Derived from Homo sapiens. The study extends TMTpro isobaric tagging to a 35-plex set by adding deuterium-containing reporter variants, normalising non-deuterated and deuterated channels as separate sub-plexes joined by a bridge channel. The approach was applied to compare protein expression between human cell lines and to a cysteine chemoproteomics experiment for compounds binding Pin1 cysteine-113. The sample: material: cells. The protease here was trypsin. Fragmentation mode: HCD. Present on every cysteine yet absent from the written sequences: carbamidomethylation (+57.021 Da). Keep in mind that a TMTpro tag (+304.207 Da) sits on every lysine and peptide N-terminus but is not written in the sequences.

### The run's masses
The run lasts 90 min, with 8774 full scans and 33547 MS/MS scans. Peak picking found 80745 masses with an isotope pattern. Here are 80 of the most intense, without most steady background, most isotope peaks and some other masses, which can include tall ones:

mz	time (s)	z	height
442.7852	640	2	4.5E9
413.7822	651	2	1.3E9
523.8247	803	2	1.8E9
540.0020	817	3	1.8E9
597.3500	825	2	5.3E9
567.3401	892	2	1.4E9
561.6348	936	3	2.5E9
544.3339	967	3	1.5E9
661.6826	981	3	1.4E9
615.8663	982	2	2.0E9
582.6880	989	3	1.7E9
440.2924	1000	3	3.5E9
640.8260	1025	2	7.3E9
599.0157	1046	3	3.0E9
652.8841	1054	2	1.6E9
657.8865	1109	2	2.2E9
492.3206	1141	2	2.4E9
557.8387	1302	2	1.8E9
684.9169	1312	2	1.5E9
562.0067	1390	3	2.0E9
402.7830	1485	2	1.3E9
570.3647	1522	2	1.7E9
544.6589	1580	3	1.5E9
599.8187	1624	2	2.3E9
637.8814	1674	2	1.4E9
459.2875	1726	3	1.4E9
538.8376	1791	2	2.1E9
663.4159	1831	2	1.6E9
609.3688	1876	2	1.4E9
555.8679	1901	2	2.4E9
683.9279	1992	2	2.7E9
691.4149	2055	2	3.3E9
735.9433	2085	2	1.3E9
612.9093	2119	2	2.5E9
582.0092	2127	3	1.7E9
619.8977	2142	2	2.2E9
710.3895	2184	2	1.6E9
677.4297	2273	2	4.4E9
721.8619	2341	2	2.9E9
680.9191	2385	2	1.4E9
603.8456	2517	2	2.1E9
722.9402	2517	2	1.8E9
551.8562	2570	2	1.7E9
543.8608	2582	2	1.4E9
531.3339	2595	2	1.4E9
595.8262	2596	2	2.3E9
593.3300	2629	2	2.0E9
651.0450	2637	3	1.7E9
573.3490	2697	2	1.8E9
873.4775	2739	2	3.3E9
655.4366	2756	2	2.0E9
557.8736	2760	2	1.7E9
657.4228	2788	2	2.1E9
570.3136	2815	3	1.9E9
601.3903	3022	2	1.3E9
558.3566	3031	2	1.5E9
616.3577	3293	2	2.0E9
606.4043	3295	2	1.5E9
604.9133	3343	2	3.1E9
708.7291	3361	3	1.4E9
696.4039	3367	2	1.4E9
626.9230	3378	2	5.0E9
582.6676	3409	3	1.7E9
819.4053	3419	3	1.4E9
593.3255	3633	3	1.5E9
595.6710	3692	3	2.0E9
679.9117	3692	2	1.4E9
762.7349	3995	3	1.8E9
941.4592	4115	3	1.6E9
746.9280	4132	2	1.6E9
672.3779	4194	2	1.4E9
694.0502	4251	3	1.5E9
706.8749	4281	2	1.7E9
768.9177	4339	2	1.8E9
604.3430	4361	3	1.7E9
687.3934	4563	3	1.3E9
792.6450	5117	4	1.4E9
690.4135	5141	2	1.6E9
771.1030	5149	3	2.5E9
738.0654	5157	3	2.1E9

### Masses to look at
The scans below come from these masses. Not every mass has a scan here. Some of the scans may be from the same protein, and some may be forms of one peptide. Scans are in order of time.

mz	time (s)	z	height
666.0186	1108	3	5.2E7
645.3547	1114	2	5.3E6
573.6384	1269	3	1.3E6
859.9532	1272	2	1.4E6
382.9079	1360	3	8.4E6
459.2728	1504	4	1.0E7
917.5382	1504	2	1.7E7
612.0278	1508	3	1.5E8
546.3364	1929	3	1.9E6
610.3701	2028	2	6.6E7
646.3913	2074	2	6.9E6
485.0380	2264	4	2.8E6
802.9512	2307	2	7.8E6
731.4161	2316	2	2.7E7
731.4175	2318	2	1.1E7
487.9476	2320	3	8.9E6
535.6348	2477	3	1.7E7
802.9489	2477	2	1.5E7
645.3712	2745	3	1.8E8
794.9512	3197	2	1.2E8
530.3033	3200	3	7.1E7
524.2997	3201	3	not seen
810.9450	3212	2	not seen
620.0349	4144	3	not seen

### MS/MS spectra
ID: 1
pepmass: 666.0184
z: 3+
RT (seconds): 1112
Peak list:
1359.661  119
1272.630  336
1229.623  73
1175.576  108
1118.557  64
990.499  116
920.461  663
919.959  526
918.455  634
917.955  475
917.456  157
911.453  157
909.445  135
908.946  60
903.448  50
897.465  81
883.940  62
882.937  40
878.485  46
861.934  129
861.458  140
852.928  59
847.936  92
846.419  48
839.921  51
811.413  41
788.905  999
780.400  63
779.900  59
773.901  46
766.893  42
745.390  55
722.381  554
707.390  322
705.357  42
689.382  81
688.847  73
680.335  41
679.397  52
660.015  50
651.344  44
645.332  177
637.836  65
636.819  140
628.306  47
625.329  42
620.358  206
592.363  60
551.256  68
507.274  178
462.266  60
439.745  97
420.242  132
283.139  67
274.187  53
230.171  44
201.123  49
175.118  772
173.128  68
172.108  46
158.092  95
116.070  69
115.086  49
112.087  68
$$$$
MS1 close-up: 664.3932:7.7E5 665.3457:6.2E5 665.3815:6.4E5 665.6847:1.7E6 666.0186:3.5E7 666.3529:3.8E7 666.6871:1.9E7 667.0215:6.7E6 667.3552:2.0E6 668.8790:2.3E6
Fragment ions:
* 112.087 = immonium R-NH3
* 158.092 = y1-NH3
* 173.128 = internal SL-CO
* 175.118 = y1
* 201.123 = internal SL
* 274.187 = y2
* 283.139 = internal PGQ
* 420.242 = b1
* 439.745 = y7^2+
* 462.266 = y4
* 507.274 = b2
* 592.363 = a3
* 620.358 = b3
* 625.329 = y5
* 636.819 = y11-NH3^2+
* 637.836 = b9^2+
* 645.332 = y11^2+
* 660.015 = parent-H2O^3+
* 679.397 = a4
* 680.335 = y12-NH3^2+
* 688.847 = y12^2+
* 689.382 = b4-H2O
* 705.357 = y6-NH3
* 707.390 = b4
* 722.381 = y6
* 745.390 = y13^2+
* 779.900 = y14-H2O^2+
* 780.400 = y14-NH3^2+
* 788.905 = y14^2+
* 811.413 = b12^2+
* 852.928 = b13-H2O^2+
* 861.458 = b6
* 861.934 = b13^2+
* 878.485 = y7
* 990.499 = y8-NH3
* 1118.557 = b8
* 1175.576 = y10-NH3
* 1272.630 = y11-NH3
* 1359.661 = y12-NH3
Call: DSLSPGQERPYSTVR
Confidence: almost certain, 99%
Competing matches: nothing close
Source protein: Proline-, glutamic acid- and leucine-rich protein 1 (PELP1, Q8IZL8)

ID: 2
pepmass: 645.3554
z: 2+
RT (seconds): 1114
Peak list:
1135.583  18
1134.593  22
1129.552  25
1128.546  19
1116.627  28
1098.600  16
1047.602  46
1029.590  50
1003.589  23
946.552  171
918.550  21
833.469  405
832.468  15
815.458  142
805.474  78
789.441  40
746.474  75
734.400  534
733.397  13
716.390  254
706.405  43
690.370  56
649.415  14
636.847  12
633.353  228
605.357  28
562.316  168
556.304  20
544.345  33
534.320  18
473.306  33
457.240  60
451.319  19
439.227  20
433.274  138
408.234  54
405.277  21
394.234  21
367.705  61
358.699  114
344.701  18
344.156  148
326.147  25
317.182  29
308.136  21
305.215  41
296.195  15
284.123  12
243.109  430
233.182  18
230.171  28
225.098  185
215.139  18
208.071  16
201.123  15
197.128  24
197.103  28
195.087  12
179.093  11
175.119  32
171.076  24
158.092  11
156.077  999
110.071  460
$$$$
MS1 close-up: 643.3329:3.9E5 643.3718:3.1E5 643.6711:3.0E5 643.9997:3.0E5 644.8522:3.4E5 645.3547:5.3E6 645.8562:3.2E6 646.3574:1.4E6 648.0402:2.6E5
Fragment ions:
* 110.071 = immonium H
* 156.077 = y1
* 197.128 = internal LT-H2O
* 201.123 = internal TV
* 215.139 = internal LT
* 225.098 = y2-H2O
* 243.109 = y2
* 305.215 = intact tag
* 326.147 = y3-H2O
* 344.156 = y3
* 405.277 = a1
* 433.274 = b1
* 439.227 = y4-H2O
* 457.240 = y4
* 534.320 = a2
* 556.304 = y5
* 562.316 = b2
* 605.357 = a3
* 633.353 = b3
* 636.847 = parent-NH3^2+
* 706.405 = a4
* 716.390 = b4-H2O
* 734.400 = b4
* 805.474 = a5
* 815.458 = b5-H2O
* 833.469 = b5
* 946.552 = b6
* 1029.590 = b7-H2O
* 1047.602 = b7
* 1116.627 = b8-H2O
Call: QEATVLTSH
Confidence: almost certain, 99%
Competing matches: nothing close
Source protein: Diphthine methyltransferase (DPH7, Q9BTV6)

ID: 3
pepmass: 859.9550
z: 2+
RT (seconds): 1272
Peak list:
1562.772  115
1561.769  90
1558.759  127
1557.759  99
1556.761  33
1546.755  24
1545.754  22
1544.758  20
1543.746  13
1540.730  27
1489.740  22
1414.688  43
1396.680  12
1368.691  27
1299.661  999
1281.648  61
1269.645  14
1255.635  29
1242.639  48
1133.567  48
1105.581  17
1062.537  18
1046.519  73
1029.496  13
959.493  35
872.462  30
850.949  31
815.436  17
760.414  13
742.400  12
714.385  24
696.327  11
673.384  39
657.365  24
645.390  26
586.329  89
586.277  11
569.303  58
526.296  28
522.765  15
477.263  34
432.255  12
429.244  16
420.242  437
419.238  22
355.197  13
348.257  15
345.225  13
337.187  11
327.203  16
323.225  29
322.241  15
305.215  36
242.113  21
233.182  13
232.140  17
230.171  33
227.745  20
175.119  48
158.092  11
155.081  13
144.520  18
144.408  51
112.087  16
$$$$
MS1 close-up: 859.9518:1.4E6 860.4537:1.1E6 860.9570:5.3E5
Fragment ions:
* 112.087 = immonium R-NH3
* 155.081 = internal GP
* 158.092 = y1-NH3
* 175.119 = y1
* 232.140 = y2
* 242.113 = internal PGS
* 305.215 = intact tag
* 345.225 = y3
* 355.197 = internal PGSL
* 420.242 = b1
* 432.255 = y4
* 477.263 = b2
* 569.303 = y6-NH3
* 586.329 = y6
* 645.390 = a4
* 657.365 = y7
* 673.384 = b4
* 714.385 = y8
* 742.400 = b5-H2O
* 760.414 = b5
* 815.436 = y9
* 850.949 = parent-H2O^2+
* 872.462 = y10
* 959.493 = y11
* 1029.496 = y12-NH3
* 1046.519 = y12
* 1062.537 = b9
* 1105.581 = a10
* 1133.567 = b10
* 1242.639 = y14
* 1269.645 = b12-H2O
* 1281.648 = y15-H2O
* 1299.661 = y15
Call: N[Deamidated]GPVSSGTGAPGSLGR
Confidence: almost certain, 99%
Competing matches: nothing close
Source protein: G protein-regulated inducer of neurite outgrowth 1 (GPRIN1, Q7Z2K8)

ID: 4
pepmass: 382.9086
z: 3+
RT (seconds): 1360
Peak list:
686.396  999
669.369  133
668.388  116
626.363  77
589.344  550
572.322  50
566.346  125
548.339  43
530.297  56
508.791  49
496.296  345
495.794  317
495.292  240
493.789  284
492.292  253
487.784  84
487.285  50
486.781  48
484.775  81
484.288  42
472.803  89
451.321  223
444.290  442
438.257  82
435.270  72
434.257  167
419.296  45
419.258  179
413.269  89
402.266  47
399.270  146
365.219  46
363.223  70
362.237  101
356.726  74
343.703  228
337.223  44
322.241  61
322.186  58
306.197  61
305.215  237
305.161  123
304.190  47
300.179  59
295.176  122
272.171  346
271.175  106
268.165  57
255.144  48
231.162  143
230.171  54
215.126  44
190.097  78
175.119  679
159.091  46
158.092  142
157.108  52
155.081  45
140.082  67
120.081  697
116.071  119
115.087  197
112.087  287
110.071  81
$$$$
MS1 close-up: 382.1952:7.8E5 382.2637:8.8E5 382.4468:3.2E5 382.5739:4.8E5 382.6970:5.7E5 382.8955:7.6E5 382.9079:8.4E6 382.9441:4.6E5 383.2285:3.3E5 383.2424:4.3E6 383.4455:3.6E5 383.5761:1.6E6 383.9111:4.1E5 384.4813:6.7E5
Fragment ions:
* 112.087 = immonium R-NH3
* 120.081 = immonium F
* 155.081 = internal PG
* 157.108 = y1-H2O
* 158.092 = y1-NH3
* 175.119 = y1
* 231.162 = b1^2+
* 268.165 = internal PGL
* 271.175 = b2-NH3^2+
* 295.176 = y5^2+
* 305.161 = y2-NH3
* 305.215 = intact tag
* 322.186 = y2
* 343.703 = y6^2+
* 356.726 = b4^2+
* 365.219 = internal PPGL
* 413.269 = b5^2+
* 435.270 = y3
* 492.292 = y4
* 572.322 = y5-NH3
* 589.344 = y5
* 669.369 = y6-NH3
* 686.396 = y6
Call: RPPGLFR
Confidence: almost certain, 99%
Competing matches: nothing close
Source protein: G protein-regulated inducer of neurite outgrowth 1 (GPRIN1, Q7Z2K8)

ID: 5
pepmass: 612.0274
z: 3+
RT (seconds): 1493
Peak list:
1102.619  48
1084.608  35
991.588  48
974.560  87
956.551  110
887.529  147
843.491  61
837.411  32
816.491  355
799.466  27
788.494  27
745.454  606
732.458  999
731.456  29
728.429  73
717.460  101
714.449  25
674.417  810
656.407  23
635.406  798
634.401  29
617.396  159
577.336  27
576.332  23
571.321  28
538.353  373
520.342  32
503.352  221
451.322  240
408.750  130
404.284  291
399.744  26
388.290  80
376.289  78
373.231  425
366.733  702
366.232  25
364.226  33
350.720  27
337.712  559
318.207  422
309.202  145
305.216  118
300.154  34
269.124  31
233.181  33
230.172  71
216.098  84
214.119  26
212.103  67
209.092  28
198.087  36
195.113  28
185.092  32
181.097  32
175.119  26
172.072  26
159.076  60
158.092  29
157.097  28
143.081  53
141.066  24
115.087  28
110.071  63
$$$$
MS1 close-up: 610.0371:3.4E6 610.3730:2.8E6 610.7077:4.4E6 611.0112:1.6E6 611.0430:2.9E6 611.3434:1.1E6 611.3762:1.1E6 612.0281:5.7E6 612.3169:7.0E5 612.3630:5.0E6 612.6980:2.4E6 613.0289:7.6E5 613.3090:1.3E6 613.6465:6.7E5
Fragment ions:
* 115.087 = internal AA-CO
* 141.066 = internal AS-H2O
* 143.081 = internal AA
* 157.097 = internal PS-CO
* 159.076 = internal AS
* 172.072 = internal NG
* 185.092 = internal PS
* 195.113 = internal PP
* 198.087 = internal SQ-H2O
* 214.119 = internal VN
* 216.098 = internal SQ
* 305.216 = intact tag
* 309.202 = y3-H2O^2+
* 318.207 = y3^2+
* 366.733 = y4^2+
* 376.289 = a1
* 404.284 = b1
* 451.322 = y1
* 503.352 = b2
* 520.342 = y2-H2O
* 538.353 = y2
* 617.396 = b3
* 635.406 = y3
* 656.407 = b4-H2O
* 674.417 = b4
* 714.449 = y4-H2O
* 717.460 = a5
* 728.429 = b5-NH3
* 732.458 = y4
* 745.454 = b5
* 788.494 = a6
* 799.466 = b6-NH3
* 816.491 = b6
* 843.491 = y5-NH3
* 887.529 = b7
* 956.551 = b8-H2O
* 974.560 = b8
* 1084.608 = b9-H2O
* 1102.619 = b9
Call: VVNGAAASQPPSK
Confidence: almost certain, 99%
Competing matches: nothing close
Source protein: Splicing factor 3B subunit 1 (SF3B1, O75533)

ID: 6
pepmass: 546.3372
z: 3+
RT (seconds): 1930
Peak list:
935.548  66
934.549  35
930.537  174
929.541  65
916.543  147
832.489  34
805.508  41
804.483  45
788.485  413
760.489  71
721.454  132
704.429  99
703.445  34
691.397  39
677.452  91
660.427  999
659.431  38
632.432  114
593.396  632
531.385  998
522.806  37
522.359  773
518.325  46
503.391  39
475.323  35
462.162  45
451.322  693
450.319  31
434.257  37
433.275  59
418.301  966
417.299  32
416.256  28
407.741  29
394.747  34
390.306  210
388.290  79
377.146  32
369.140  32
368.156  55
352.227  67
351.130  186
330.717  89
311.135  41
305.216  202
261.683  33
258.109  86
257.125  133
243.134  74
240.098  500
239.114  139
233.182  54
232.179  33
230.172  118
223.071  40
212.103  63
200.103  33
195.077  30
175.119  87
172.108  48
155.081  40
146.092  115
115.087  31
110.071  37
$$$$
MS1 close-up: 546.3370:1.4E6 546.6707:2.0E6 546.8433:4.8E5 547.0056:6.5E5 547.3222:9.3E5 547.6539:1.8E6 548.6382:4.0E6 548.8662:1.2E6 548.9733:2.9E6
Fragment ions:
* 172.108 = internal QA-CO
* 200.103 = internal QA
* 240.098 = internal EQ-H2O
* 243.134 = internal LE
* 257.125 = internal QQ
* 258.109 = internal EQ
* 261.683 = y2^2+
* 305.216 = intact tag
* 390.306 = a1
* 418.301 = b1
* 451.322 = y1
* 503.391 = a2
* 522.359 = y2
* 531.385 = b2
* 593.396 = y3
* 632.432 = a3
* 660.427 = b3
* 703.445 = y4-H2O
* 704.429 = y4-NH3
* 721.454 = y4
* 760.489 = a4
* 788.485 = b4
* 832.489 = y5-NH3
* 916.543 = b5
Call: ILEQQQAAK
Confidence: almost certain, 99%
Competing matches: nothing close
Source protein: Uncharacterized protein C19orf47 (C19orf47, Q8N9M1)

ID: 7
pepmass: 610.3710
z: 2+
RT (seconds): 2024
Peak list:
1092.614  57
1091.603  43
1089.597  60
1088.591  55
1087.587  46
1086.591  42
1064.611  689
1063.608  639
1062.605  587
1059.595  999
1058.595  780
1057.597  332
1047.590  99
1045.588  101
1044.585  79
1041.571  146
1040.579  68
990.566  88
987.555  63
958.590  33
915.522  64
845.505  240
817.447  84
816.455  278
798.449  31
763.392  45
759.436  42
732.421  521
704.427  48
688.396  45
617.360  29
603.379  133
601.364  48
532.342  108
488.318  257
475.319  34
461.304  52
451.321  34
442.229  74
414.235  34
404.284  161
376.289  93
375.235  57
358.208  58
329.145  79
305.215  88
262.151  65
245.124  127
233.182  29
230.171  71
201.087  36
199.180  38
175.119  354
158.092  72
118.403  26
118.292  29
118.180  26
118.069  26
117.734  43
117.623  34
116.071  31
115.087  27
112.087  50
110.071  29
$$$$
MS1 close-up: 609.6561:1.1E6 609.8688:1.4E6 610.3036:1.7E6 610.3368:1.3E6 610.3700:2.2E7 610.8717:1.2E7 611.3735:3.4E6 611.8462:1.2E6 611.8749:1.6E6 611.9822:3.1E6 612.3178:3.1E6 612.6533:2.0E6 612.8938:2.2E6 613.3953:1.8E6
Fragment ions:
* 112.087 = immonium R-NH3
* 158.092 = y1-NH3
* 175.119 = y1
* 245.124 = y2-NH3
* 262.151 = y2
* 305.215 = intact tag
* 329.145 = internal GAAE
* 358.208 = y3-NH3
* 375.235 = y3
* 376.289 = a1
* 404.284 = b1
* 461.304 = b2
* 488.318 = y4
* 532.342 = b3
* 601.364 = parent-H2O^2+
* 603.379 = b4
* 617.360 = y5
* 688.396 = y6
* 704.427 = a5
* 732.421 = b5
* 759.436 = y7
* 798.449 = y8-H2O
* 816.455 = y8
* 845.505 = b6
* 958.590 = b7
Call: VGAAEIISR
Confidence: almost certain, 99%
Competing matches: nothing close
Source protein: Splicing factor 3B subunit 1 (SF3B1, O75533)

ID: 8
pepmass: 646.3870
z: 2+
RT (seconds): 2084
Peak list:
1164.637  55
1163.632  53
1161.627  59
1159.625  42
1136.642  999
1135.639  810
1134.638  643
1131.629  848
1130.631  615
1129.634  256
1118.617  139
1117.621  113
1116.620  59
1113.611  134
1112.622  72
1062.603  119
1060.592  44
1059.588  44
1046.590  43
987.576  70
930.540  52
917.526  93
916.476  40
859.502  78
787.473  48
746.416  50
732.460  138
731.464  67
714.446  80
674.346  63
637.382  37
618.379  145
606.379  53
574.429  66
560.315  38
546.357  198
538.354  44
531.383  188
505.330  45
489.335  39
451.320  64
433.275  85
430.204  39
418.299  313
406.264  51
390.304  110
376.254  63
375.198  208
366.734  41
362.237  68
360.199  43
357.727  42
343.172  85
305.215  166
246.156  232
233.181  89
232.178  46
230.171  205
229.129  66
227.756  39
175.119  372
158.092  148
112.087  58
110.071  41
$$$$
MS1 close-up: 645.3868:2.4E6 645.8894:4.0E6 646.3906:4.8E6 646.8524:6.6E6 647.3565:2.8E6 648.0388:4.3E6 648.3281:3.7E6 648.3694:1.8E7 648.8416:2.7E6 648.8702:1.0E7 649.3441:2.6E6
Fragment ions:
* 112.087 = immonium R-NH3
* 158.092 = y1-NH3
* 175.119 = y1
* 229.129 = y2-NH3
* 246.156 = y2
* 305.215 = intact tag
* 343.172 = y3-NH3
* 360.199 = y3
* 362.237 = b1
* 430.204 = y4-NH3
* 433.275 = b2
* 546.357 = b3
* 560.315 = y5
* 637.382 = parent-H2O^2+
* 714.446 = b5-H2O
* 732.460 = b5
* 746.416 = y7
* 859.502 = y8
* 930.540 = y9
Call: GALVSLSNAR
Confidence: almost certain, 99%
Competing matches: nothing close
Source protein: Proline-, glutamic acid- and leucine-rich protein 1 (PELP1, Q8IZL8)

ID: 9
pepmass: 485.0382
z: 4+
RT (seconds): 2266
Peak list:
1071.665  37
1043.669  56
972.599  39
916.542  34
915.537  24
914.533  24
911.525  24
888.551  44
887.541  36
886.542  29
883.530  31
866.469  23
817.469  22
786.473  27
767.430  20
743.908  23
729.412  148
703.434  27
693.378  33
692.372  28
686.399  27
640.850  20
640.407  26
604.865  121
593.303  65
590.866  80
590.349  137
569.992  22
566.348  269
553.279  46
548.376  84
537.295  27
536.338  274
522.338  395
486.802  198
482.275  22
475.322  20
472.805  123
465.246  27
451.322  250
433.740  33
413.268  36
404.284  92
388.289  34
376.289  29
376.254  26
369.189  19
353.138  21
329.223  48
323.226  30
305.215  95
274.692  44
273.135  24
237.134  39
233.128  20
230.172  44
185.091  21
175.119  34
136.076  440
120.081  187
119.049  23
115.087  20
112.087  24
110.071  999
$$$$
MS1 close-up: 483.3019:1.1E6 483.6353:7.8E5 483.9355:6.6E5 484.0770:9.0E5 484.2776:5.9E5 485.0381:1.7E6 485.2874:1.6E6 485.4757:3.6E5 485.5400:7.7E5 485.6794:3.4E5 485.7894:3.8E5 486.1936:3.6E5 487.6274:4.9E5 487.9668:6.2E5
Fragment ions:
* 110.071 = immonium H
* 112.087 = immonium R-NH3
* 120.081 = immonium F
* 136.076 = immonium Y
* 237.134 = internal VH
* 305.215 = intact tag
* 329.223 = b3^2+
* 376.289 = a1
* 404.284 = b1
* 413.268 = b5^2+
* 433.740 = y4^2+
* 451.322 = y1
* 486.802 = b6^2+
* 536.338 = b7^2+
* 566.348 = y2
* 604.865 = b8^2+
* 640.407 = b3-NH3
* 640.850 = y8^2+
* 686.399 = b9^2+
* 729.412 = y3
* 743.908 = b10^2+
* 767.430 = y10^2+
* 866.469 = y4
* 972.599 = b6
* 1043.669 = a7
* 1071.665 = b7
Call: VPRPAFVHYDK
Confidence: almost certain, 99%
Competing matches: nothing close
Source protein: Proline-, glutamic acid- and leucine-rich protein 1 (PELP1, Q8IZL8)

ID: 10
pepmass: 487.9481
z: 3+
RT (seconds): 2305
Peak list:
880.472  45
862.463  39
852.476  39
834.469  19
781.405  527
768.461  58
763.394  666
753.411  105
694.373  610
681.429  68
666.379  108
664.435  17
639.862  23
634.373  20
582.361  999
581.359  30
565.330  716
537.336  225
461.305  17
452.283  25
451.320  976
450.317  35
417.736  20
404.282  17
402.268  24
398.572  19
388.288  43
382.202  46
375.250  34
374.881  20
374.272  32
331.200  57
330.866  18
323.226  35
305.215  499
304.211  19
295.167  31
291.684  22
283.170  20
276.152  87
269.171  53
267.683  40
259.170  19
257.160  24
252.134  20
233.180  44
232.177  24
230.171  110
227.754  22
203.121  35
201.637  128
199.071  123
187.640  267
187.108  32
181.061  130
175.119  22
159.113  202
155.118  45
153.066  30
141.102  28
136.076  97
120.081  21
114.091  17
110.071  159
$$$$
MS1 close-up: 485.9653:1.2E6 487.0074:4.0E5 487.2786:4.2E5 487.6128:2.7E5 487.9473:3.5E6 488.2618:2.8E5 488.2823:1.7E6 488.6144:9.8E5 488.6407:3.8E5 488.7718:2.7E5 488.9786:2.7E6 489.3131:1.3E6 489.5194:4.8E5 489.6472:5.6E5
Fragment ions:
* 136.076 = immonium Y
* 159.113 = internal SV-CO
* 187.108 = internal SV
* 283.170 = y2-NH3^2+
* 291.684 = y2^2+
* 305.215 = intact tag
* 374.272 = a1
* 402.268 = b1
* 451.320 = y1
* 537.336 = a2
* 565.330 = b2
* 582.361 = y2
* 666.379 = a3
* 681.429 = y3
* 694.373 = b3
* 753.411 = a4
* 763.394 = b4-H2O
* 768.461 = y4
* 781.405 = b4
* 852.476 = a5
* 862.463 = b5-H2O
* 880.472 = b5
Call: PYESVMK
Confidence: highly likely, 85%
Competing matches: nothing close

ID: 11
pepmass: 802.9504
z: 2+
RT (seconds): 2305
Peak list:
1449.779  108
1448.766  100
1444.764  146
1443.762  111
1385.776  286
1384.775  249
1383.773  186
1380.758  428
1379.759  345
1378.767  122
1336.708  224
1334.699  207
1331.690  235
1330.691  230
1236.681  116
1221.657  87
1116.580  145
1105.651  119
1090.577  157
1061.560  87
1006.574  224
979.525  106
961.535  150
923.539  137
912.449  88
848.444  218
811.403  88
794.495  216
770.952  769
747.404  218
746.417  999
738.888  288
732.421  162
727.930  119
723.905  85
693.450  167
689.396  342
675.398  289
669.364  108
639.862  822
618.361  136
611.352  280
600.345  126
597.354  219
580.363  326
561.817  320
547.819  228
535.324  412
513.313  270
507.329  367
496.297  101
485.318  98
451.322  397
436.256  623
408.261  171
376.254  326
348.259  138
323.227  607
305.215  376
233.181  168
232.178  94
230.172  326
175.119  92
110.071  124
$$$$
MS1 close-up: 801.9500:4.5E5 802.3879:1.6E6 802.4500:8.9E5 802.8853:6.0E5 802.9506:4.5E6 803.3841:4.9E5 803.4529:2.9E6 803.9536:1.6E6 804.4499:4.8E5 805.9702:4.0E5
Fragment ions:
* 305.215 = intact tag
* 408.261 = a1
* 436.256 = b1
* 451.322 = y1
* 507.329 = a2
* 535.324 = b2
* 580.363 = y2
* 618.361 = b3-CH4SO
* 693.450 = y3
* 747.404 = b4-CH4SO
* 770.952 = parent-CH4SO^2+
* 794.495 = y4
* 811.403 = b4
* 912.449 = b5
* 923.539 = y5
* 961.535 = b6-CH4SO
* 1006.574 = y6-CH4SO
* 1090.577 = b7-CH4SO
* 1105.651 = y7-CH4SO
Call: MVM[Oxidation]ETIEK
Confidence: almost certain, 99%
Competing matches: nothing close
Source protein: Splicing factor 3B subunit 1 (SF3B1, O75533)

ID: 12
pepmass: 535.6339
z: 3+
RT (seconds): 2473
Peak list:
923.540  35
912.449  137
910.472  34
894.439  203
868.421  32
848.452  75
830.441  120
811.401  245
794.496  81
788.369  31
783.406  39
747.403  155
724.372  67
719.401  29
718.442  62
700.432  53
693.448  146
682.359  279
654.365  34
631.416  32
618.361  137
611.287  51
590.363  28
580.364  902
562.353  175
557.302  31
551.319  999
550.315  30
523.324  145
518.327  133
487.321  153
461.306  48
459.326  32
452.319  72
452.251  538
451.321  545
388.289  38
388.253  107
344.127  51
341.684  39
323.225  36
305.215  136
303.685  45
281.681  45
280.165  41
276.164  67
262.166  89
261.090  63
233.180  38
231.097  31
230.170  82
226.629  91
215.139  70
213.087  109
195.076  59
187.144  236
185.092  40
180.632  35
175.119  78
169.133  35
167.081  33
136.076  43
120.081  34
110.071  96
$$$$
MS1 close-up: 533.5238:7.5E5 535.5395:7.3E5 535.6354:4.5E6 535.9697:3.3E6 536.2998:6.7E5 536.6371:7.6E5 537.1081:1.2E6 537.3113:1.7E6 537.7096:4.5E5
The same neutral mass as scan 11, at another charge, but 3 min later. A modification may sit on another residue here, which would move the fragments between the two sites. The peaks in common include that scan's b4, b5, y1, y2, y3, y4 and y5.
Fragment ions:
* 187.144 = internal TI-CO
* 213.087 = internal ET-H2O
* 215.139 = internal TI
* 231.097 = internal ET
* 261.090 = internal ME
* 281.681 = y2-H2O^2+
* 305.215 = intact tag
* 451.321 = y1
* 452.251 = b1
* 487.321 = b2-CH4SO
* 523.324 = a2
* 551.319 = b2
* 562.353 = y2-H2O
* 580.364 = y2
* 618.361 = b3-CH4SO
* 654.365 = a3
* 682.359 = b3
* 693.448 = y3
* 747.403 = b4-CH4SO
* 783.406 = a4
* 794.496 = y4
* 811.401 = b4
* 848.452 = b5-CH4SO
* 894.439 = b5-H2O
* 912.449 = b5
* 923.540 = y5
Call: M[Oxidation]VMETIEK
Confidence: almost certain, 99%
Competing matches: nothing close
Source protein: Splicing factor 3B subunit 1 (SF3B1, O75533)

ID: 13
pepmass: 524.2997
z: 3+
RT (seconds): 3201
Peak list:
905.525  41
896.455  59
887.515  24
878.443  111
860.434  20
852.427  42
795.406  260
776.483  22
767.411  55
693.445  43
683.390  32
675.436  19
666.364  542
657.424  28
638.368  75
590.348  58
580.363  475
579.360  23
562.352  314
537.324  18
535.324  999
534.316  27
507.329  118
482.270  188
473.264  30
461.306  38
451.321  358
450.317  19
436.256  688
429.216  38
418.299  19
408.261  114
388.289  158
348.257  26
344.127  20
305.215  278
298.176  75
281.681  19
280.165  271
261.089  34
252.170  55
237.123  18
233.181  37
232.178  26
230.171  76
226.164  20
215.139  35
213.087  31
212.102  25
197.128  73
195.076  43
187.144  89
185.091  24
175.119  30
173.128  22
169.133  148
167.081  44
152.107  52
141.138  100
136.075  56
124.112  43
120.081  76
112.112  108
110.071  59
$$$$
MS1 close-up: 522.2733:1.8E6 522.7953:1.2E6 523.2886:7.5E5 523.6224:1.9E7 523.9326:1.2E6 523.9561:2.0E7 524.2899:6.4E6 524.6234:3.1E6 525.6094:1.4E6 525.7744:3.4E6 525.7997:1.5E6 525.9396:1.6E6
Against scan 12, the neutral mass is about 34.00 Da lighter. Shared peaks include that scan's y1, y2 and y3. Shifted by that mass: scan 12's b5 to 878.443.
Fragment ions:
* 169.133 = internal T[Dehydrated]I-CO
* 185.091 = internal ET[Dehydrated]-CO
* 195.076 = internal ET[Dehydrated]-H2O
* 197.128 = internal T[Dehydrated]I
* 213.087 = internal ET[Dehydrated]
* 226.164 = y1^2+
* 261.089 = internal ME
* 281.681 = y2-H2O^2+
* 305.215 = intact tag
* 344.127 = internal MET[Dehydrated]
* 408.261 = a1
* 436.256 = b1
* 451.321 = y1
* 507.329 = a2
* 535.324 = b2
* 562.352 = y2-H2O
* 580.363 = y2
* 638.368 = a3
* 666.364 = b3
* 675.436 = y3-H2O
* 693.445 = y3
* 767.411 = a4
* 776.483 = y4
* 795.406 = b4
* 860.434 = b5-H2O
* 878.443 = b5
* 887.515 = y5-H2O
* 905.525 = y5
Call: MVMET[Dehydrated]IEK
Confidence: highly likely, 90%
Competing matches: nothing close
Source protein: Splicing factor 3B subunit 1 (SF3B1, O75533)

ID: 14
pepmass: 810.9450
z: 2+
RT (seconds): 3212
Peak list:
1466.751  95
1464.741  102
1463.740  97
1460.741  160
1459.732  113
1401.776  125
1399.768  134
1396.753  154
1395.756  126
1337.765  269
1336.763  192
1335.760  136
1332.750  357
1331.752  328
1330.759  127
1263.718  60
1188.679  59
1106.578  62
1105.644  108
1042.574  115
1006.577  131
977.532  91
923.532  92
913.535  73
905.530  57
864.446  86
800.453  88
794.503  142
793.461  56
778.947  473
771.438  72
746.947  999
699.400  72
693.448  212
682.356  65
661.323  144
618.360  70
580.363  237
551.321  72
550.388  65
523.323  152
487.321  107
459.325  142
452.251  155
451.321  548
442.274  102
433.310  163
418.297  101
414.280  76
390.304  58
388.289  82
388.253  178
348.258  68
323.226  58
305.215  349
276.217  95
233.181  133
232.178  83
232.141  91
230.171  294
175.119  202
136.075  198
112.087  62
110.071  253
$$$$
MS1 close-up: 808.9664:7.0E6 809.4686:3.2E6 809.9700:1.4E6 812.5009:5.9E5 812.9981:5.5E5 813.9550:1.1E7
Against scan 11, this peptide measures about 15.99 Da heavier. Recurring here: that scan's y1, y2, y3, y4 and y5. Shifted by that mass: scan 11's b1 to 452.251, b2 to 551.321.
Fragment ions:
* 305.215 = intact tag
* 433.310 = y1-H2O
* 451.321 = y1
* 452.251 = b1
* 487.321 = b2-CH4SO
* 523.323 = a2
* 551.321 = b2
* 580.363 = y2
* 693.448 = y3
* 778.947 = parent-CH4SO^2+
* 794.503 = y4
* 864.446 = b5-CH4SO
* 905.530 = y5-H2O
* 923.532 = y5
* 977.532 = b6-CH4SO
* 1006.577 = y6-CH4SO
* 1105.644 = y7-CH4SO
* 1106.578 = b7-CH4SO
Call: M[Oxidation]VM[Oxidation]ETIEK
Confidence: almost certain, 99%
Competing matches: nothing close
Source protein: Splicing factor 3B subunit 1 (SF3B1, O75533)

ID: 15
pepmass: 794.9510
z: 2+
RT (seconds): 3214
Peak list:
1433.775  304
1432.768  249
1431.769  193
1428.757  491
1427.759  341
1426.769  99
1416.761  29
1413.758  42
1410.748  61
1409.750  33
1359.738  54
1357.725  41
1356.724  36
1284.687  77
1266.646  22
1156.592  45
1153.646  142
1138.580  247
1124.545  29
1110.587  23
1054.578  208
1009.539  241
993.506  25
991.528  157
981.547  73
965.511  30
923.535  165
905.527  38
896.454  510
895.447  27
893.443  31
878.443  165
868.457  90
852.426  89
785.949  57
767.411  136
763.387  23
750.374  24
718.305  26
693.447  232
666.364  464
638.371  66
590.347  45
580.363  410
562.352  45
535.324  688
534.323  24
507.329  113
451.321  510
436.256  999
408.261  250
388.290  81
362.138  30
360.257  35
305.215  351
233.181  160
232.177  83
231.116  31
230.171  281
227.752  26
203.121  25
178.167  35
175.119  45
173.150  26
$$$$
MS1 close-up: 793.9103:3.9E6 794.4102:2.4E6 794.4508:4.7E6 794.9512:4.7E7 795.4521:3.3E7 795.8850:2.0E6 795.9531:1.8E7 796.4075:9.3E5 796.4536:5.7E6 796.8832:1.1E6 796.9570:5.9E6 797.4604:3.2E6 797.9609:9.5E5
Relative to scan 12, the neutral mass is about 15.99 Da lighter. Shared peaks include that scan's y1, y2, y3 and y5. Shifted by that mass: scan 12's b1 to 436.256, b2 to 535.324, b3 to 666.364, b5 to 896.454.
Fragment ions:
* 203.121 = internal VM-CO
* 231.116 = internal VM
* 305.215 = intact tag
* 362.138 = internal MET
* 408.261 = a1
* 436.256 = b1
* 451.321 = y1
* 507.329 = a2
* 535.324 = b2
* 562.352 = y2-H2O
* 580.363 = y2
* 638.371 = a3
* 666.364 = b3
* 693.447 = y3
* 785.949 = parent-H2O^2+
* 868.457 = a5
* 878.443 = b5-H2O
* 896.454 = b5
* 905.527 = y5-H2O
* 923.535 = y5
* 981.547 = a6
* 991.528 = b6-H2O
* 1009.539 = b6
* 1054.578 = y6
* 1110.587 = a7
* 1138.580 = b7
* 1153.646 = y7
Call: MVMETIEK
Confidence: almost certain, 98%
Competing matches: nothing close
Source protein: Splicing factor 3B subunit 1 (SF3B1, O75533)

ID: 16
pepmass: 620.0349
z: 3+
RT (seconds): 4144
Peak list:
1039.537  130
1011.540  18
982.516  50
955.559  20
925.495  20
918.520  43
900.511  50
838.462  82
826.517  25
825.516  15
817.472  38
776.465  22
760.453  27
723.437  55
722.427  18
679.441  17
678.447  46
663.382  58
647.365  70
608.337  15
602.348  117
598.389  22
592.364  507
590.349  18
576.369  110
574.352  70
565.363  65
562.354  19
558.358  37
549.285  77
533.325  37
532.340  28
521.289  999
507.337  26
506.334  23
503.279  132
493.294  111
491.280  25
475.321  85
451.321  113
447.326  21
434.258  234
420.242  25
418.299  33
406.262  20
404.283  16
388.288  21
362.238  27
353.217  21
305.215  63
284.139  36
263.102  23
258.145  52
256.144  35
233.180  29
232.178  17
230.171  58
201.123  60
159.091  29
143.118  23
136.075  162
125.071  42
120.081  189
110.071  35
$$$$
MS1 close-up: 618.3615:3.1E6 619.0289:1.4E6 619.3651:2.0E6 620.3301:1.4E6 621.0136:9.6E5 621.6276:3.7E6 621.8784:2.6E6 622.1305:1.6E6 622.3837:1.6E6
Fragment ions:
* 136.075 = immonium Y
* 305.215 = intact tag
* 418.299 = b1
* 447.326 = a2
* 451.321 = y1
* 475.321 = b2
* 532.340 = b3
* 565.363 = y2
* 647.365 = b4
* 678.447 = y3
* 760.453 = b5
* 817.472 = b6
* 900.511 = b7-H2O
* 918.520 = b7
Call: LGGDLGTYVINK
Confidence: almost certain, 99%
Competing matches: nothing close
Source protein: Frataxin, mitochondrial (FXN, Q16595)

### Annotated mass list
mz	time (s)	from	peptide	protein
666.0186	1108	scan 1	DSLSPGQERPYSTVR	PELP1
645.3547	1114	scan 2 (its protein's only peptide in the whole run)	QEATVLTSH	DPH7 (rests on one peptide)
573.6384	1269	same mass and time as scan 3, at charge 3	N[Deamidated]GPVSSGTGAPGSLGR	GPRIN1
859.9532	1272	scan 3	N[Deamidated]GPVSSGTGAPGSLGR	GPRIN1
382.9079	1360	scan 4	RPPGLFR	GPRIN1
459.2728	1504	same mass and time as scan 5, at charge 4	VVNGAAASQPPSK	SF3B1
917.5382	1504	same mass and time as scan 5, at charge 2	VVNGAAASQPPSK	SF3B1
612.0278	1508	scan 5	VVNGAAASQPPSK	SF3B1
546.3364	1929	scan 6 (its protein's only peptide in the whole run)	ILEQQQAAK	C19orf47 (rests on one peptide)
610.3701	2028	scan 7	VGAAEIISR	SF3B1
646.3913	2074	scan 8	GALVSLSNAR	PELP1
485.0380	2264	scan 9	VPRPAFVHYDK	PELP1
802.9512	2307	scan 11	MVM[Oxidation]ETIEK	SF3B1
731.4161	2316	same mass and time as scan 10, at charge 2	PYESVMK	-
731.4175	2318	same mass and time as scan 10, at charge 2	PYESVMK	-
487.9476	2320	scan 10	PYESVMK	-
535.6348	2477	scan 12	M[Oxidation]VMETIEK	SF3B1
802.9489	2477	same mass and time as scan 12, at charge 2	M[Oxidation]VMETIEK	SF3B1
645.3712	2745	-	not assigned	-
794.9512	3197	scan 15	MVMETIEK	SF3B1
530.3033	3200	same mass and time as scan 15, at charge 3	MVMETIEK	SF3B1
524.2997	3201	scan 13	MVMET[Dehydrated]IEK	SF3B1
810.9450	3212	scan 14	M[Oxidation]VM[Oxidation]ETIEK	SF3B1
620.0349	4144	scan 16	LGGDLGTYVINK	FXN

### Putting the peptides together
- Scans 1, 8 and 9: 3 peptides of Proline-, glutamic acid- and leucine-rich protein 1 (PELP1, Q8IZL8). These scans cover residues 89-98, 414-428 and 760-770 of its 1130 residues.
- Scans 3 and 4: 2 peptides of G protein-regulated inducer of neurite outgrowth 1 (GPRIN1, Q7Z2K8). These scans cover residues 329-344 and 982-988 of its 1008 residues.
- Scans 5, 7, 11, 12, 13, 14 and 15: 3 peptides of Splicing factor 3B subunit 1 (SF3B1, O75533). These scans cover residues 183-195, 844-852 and 867-874 of its 1304 residues.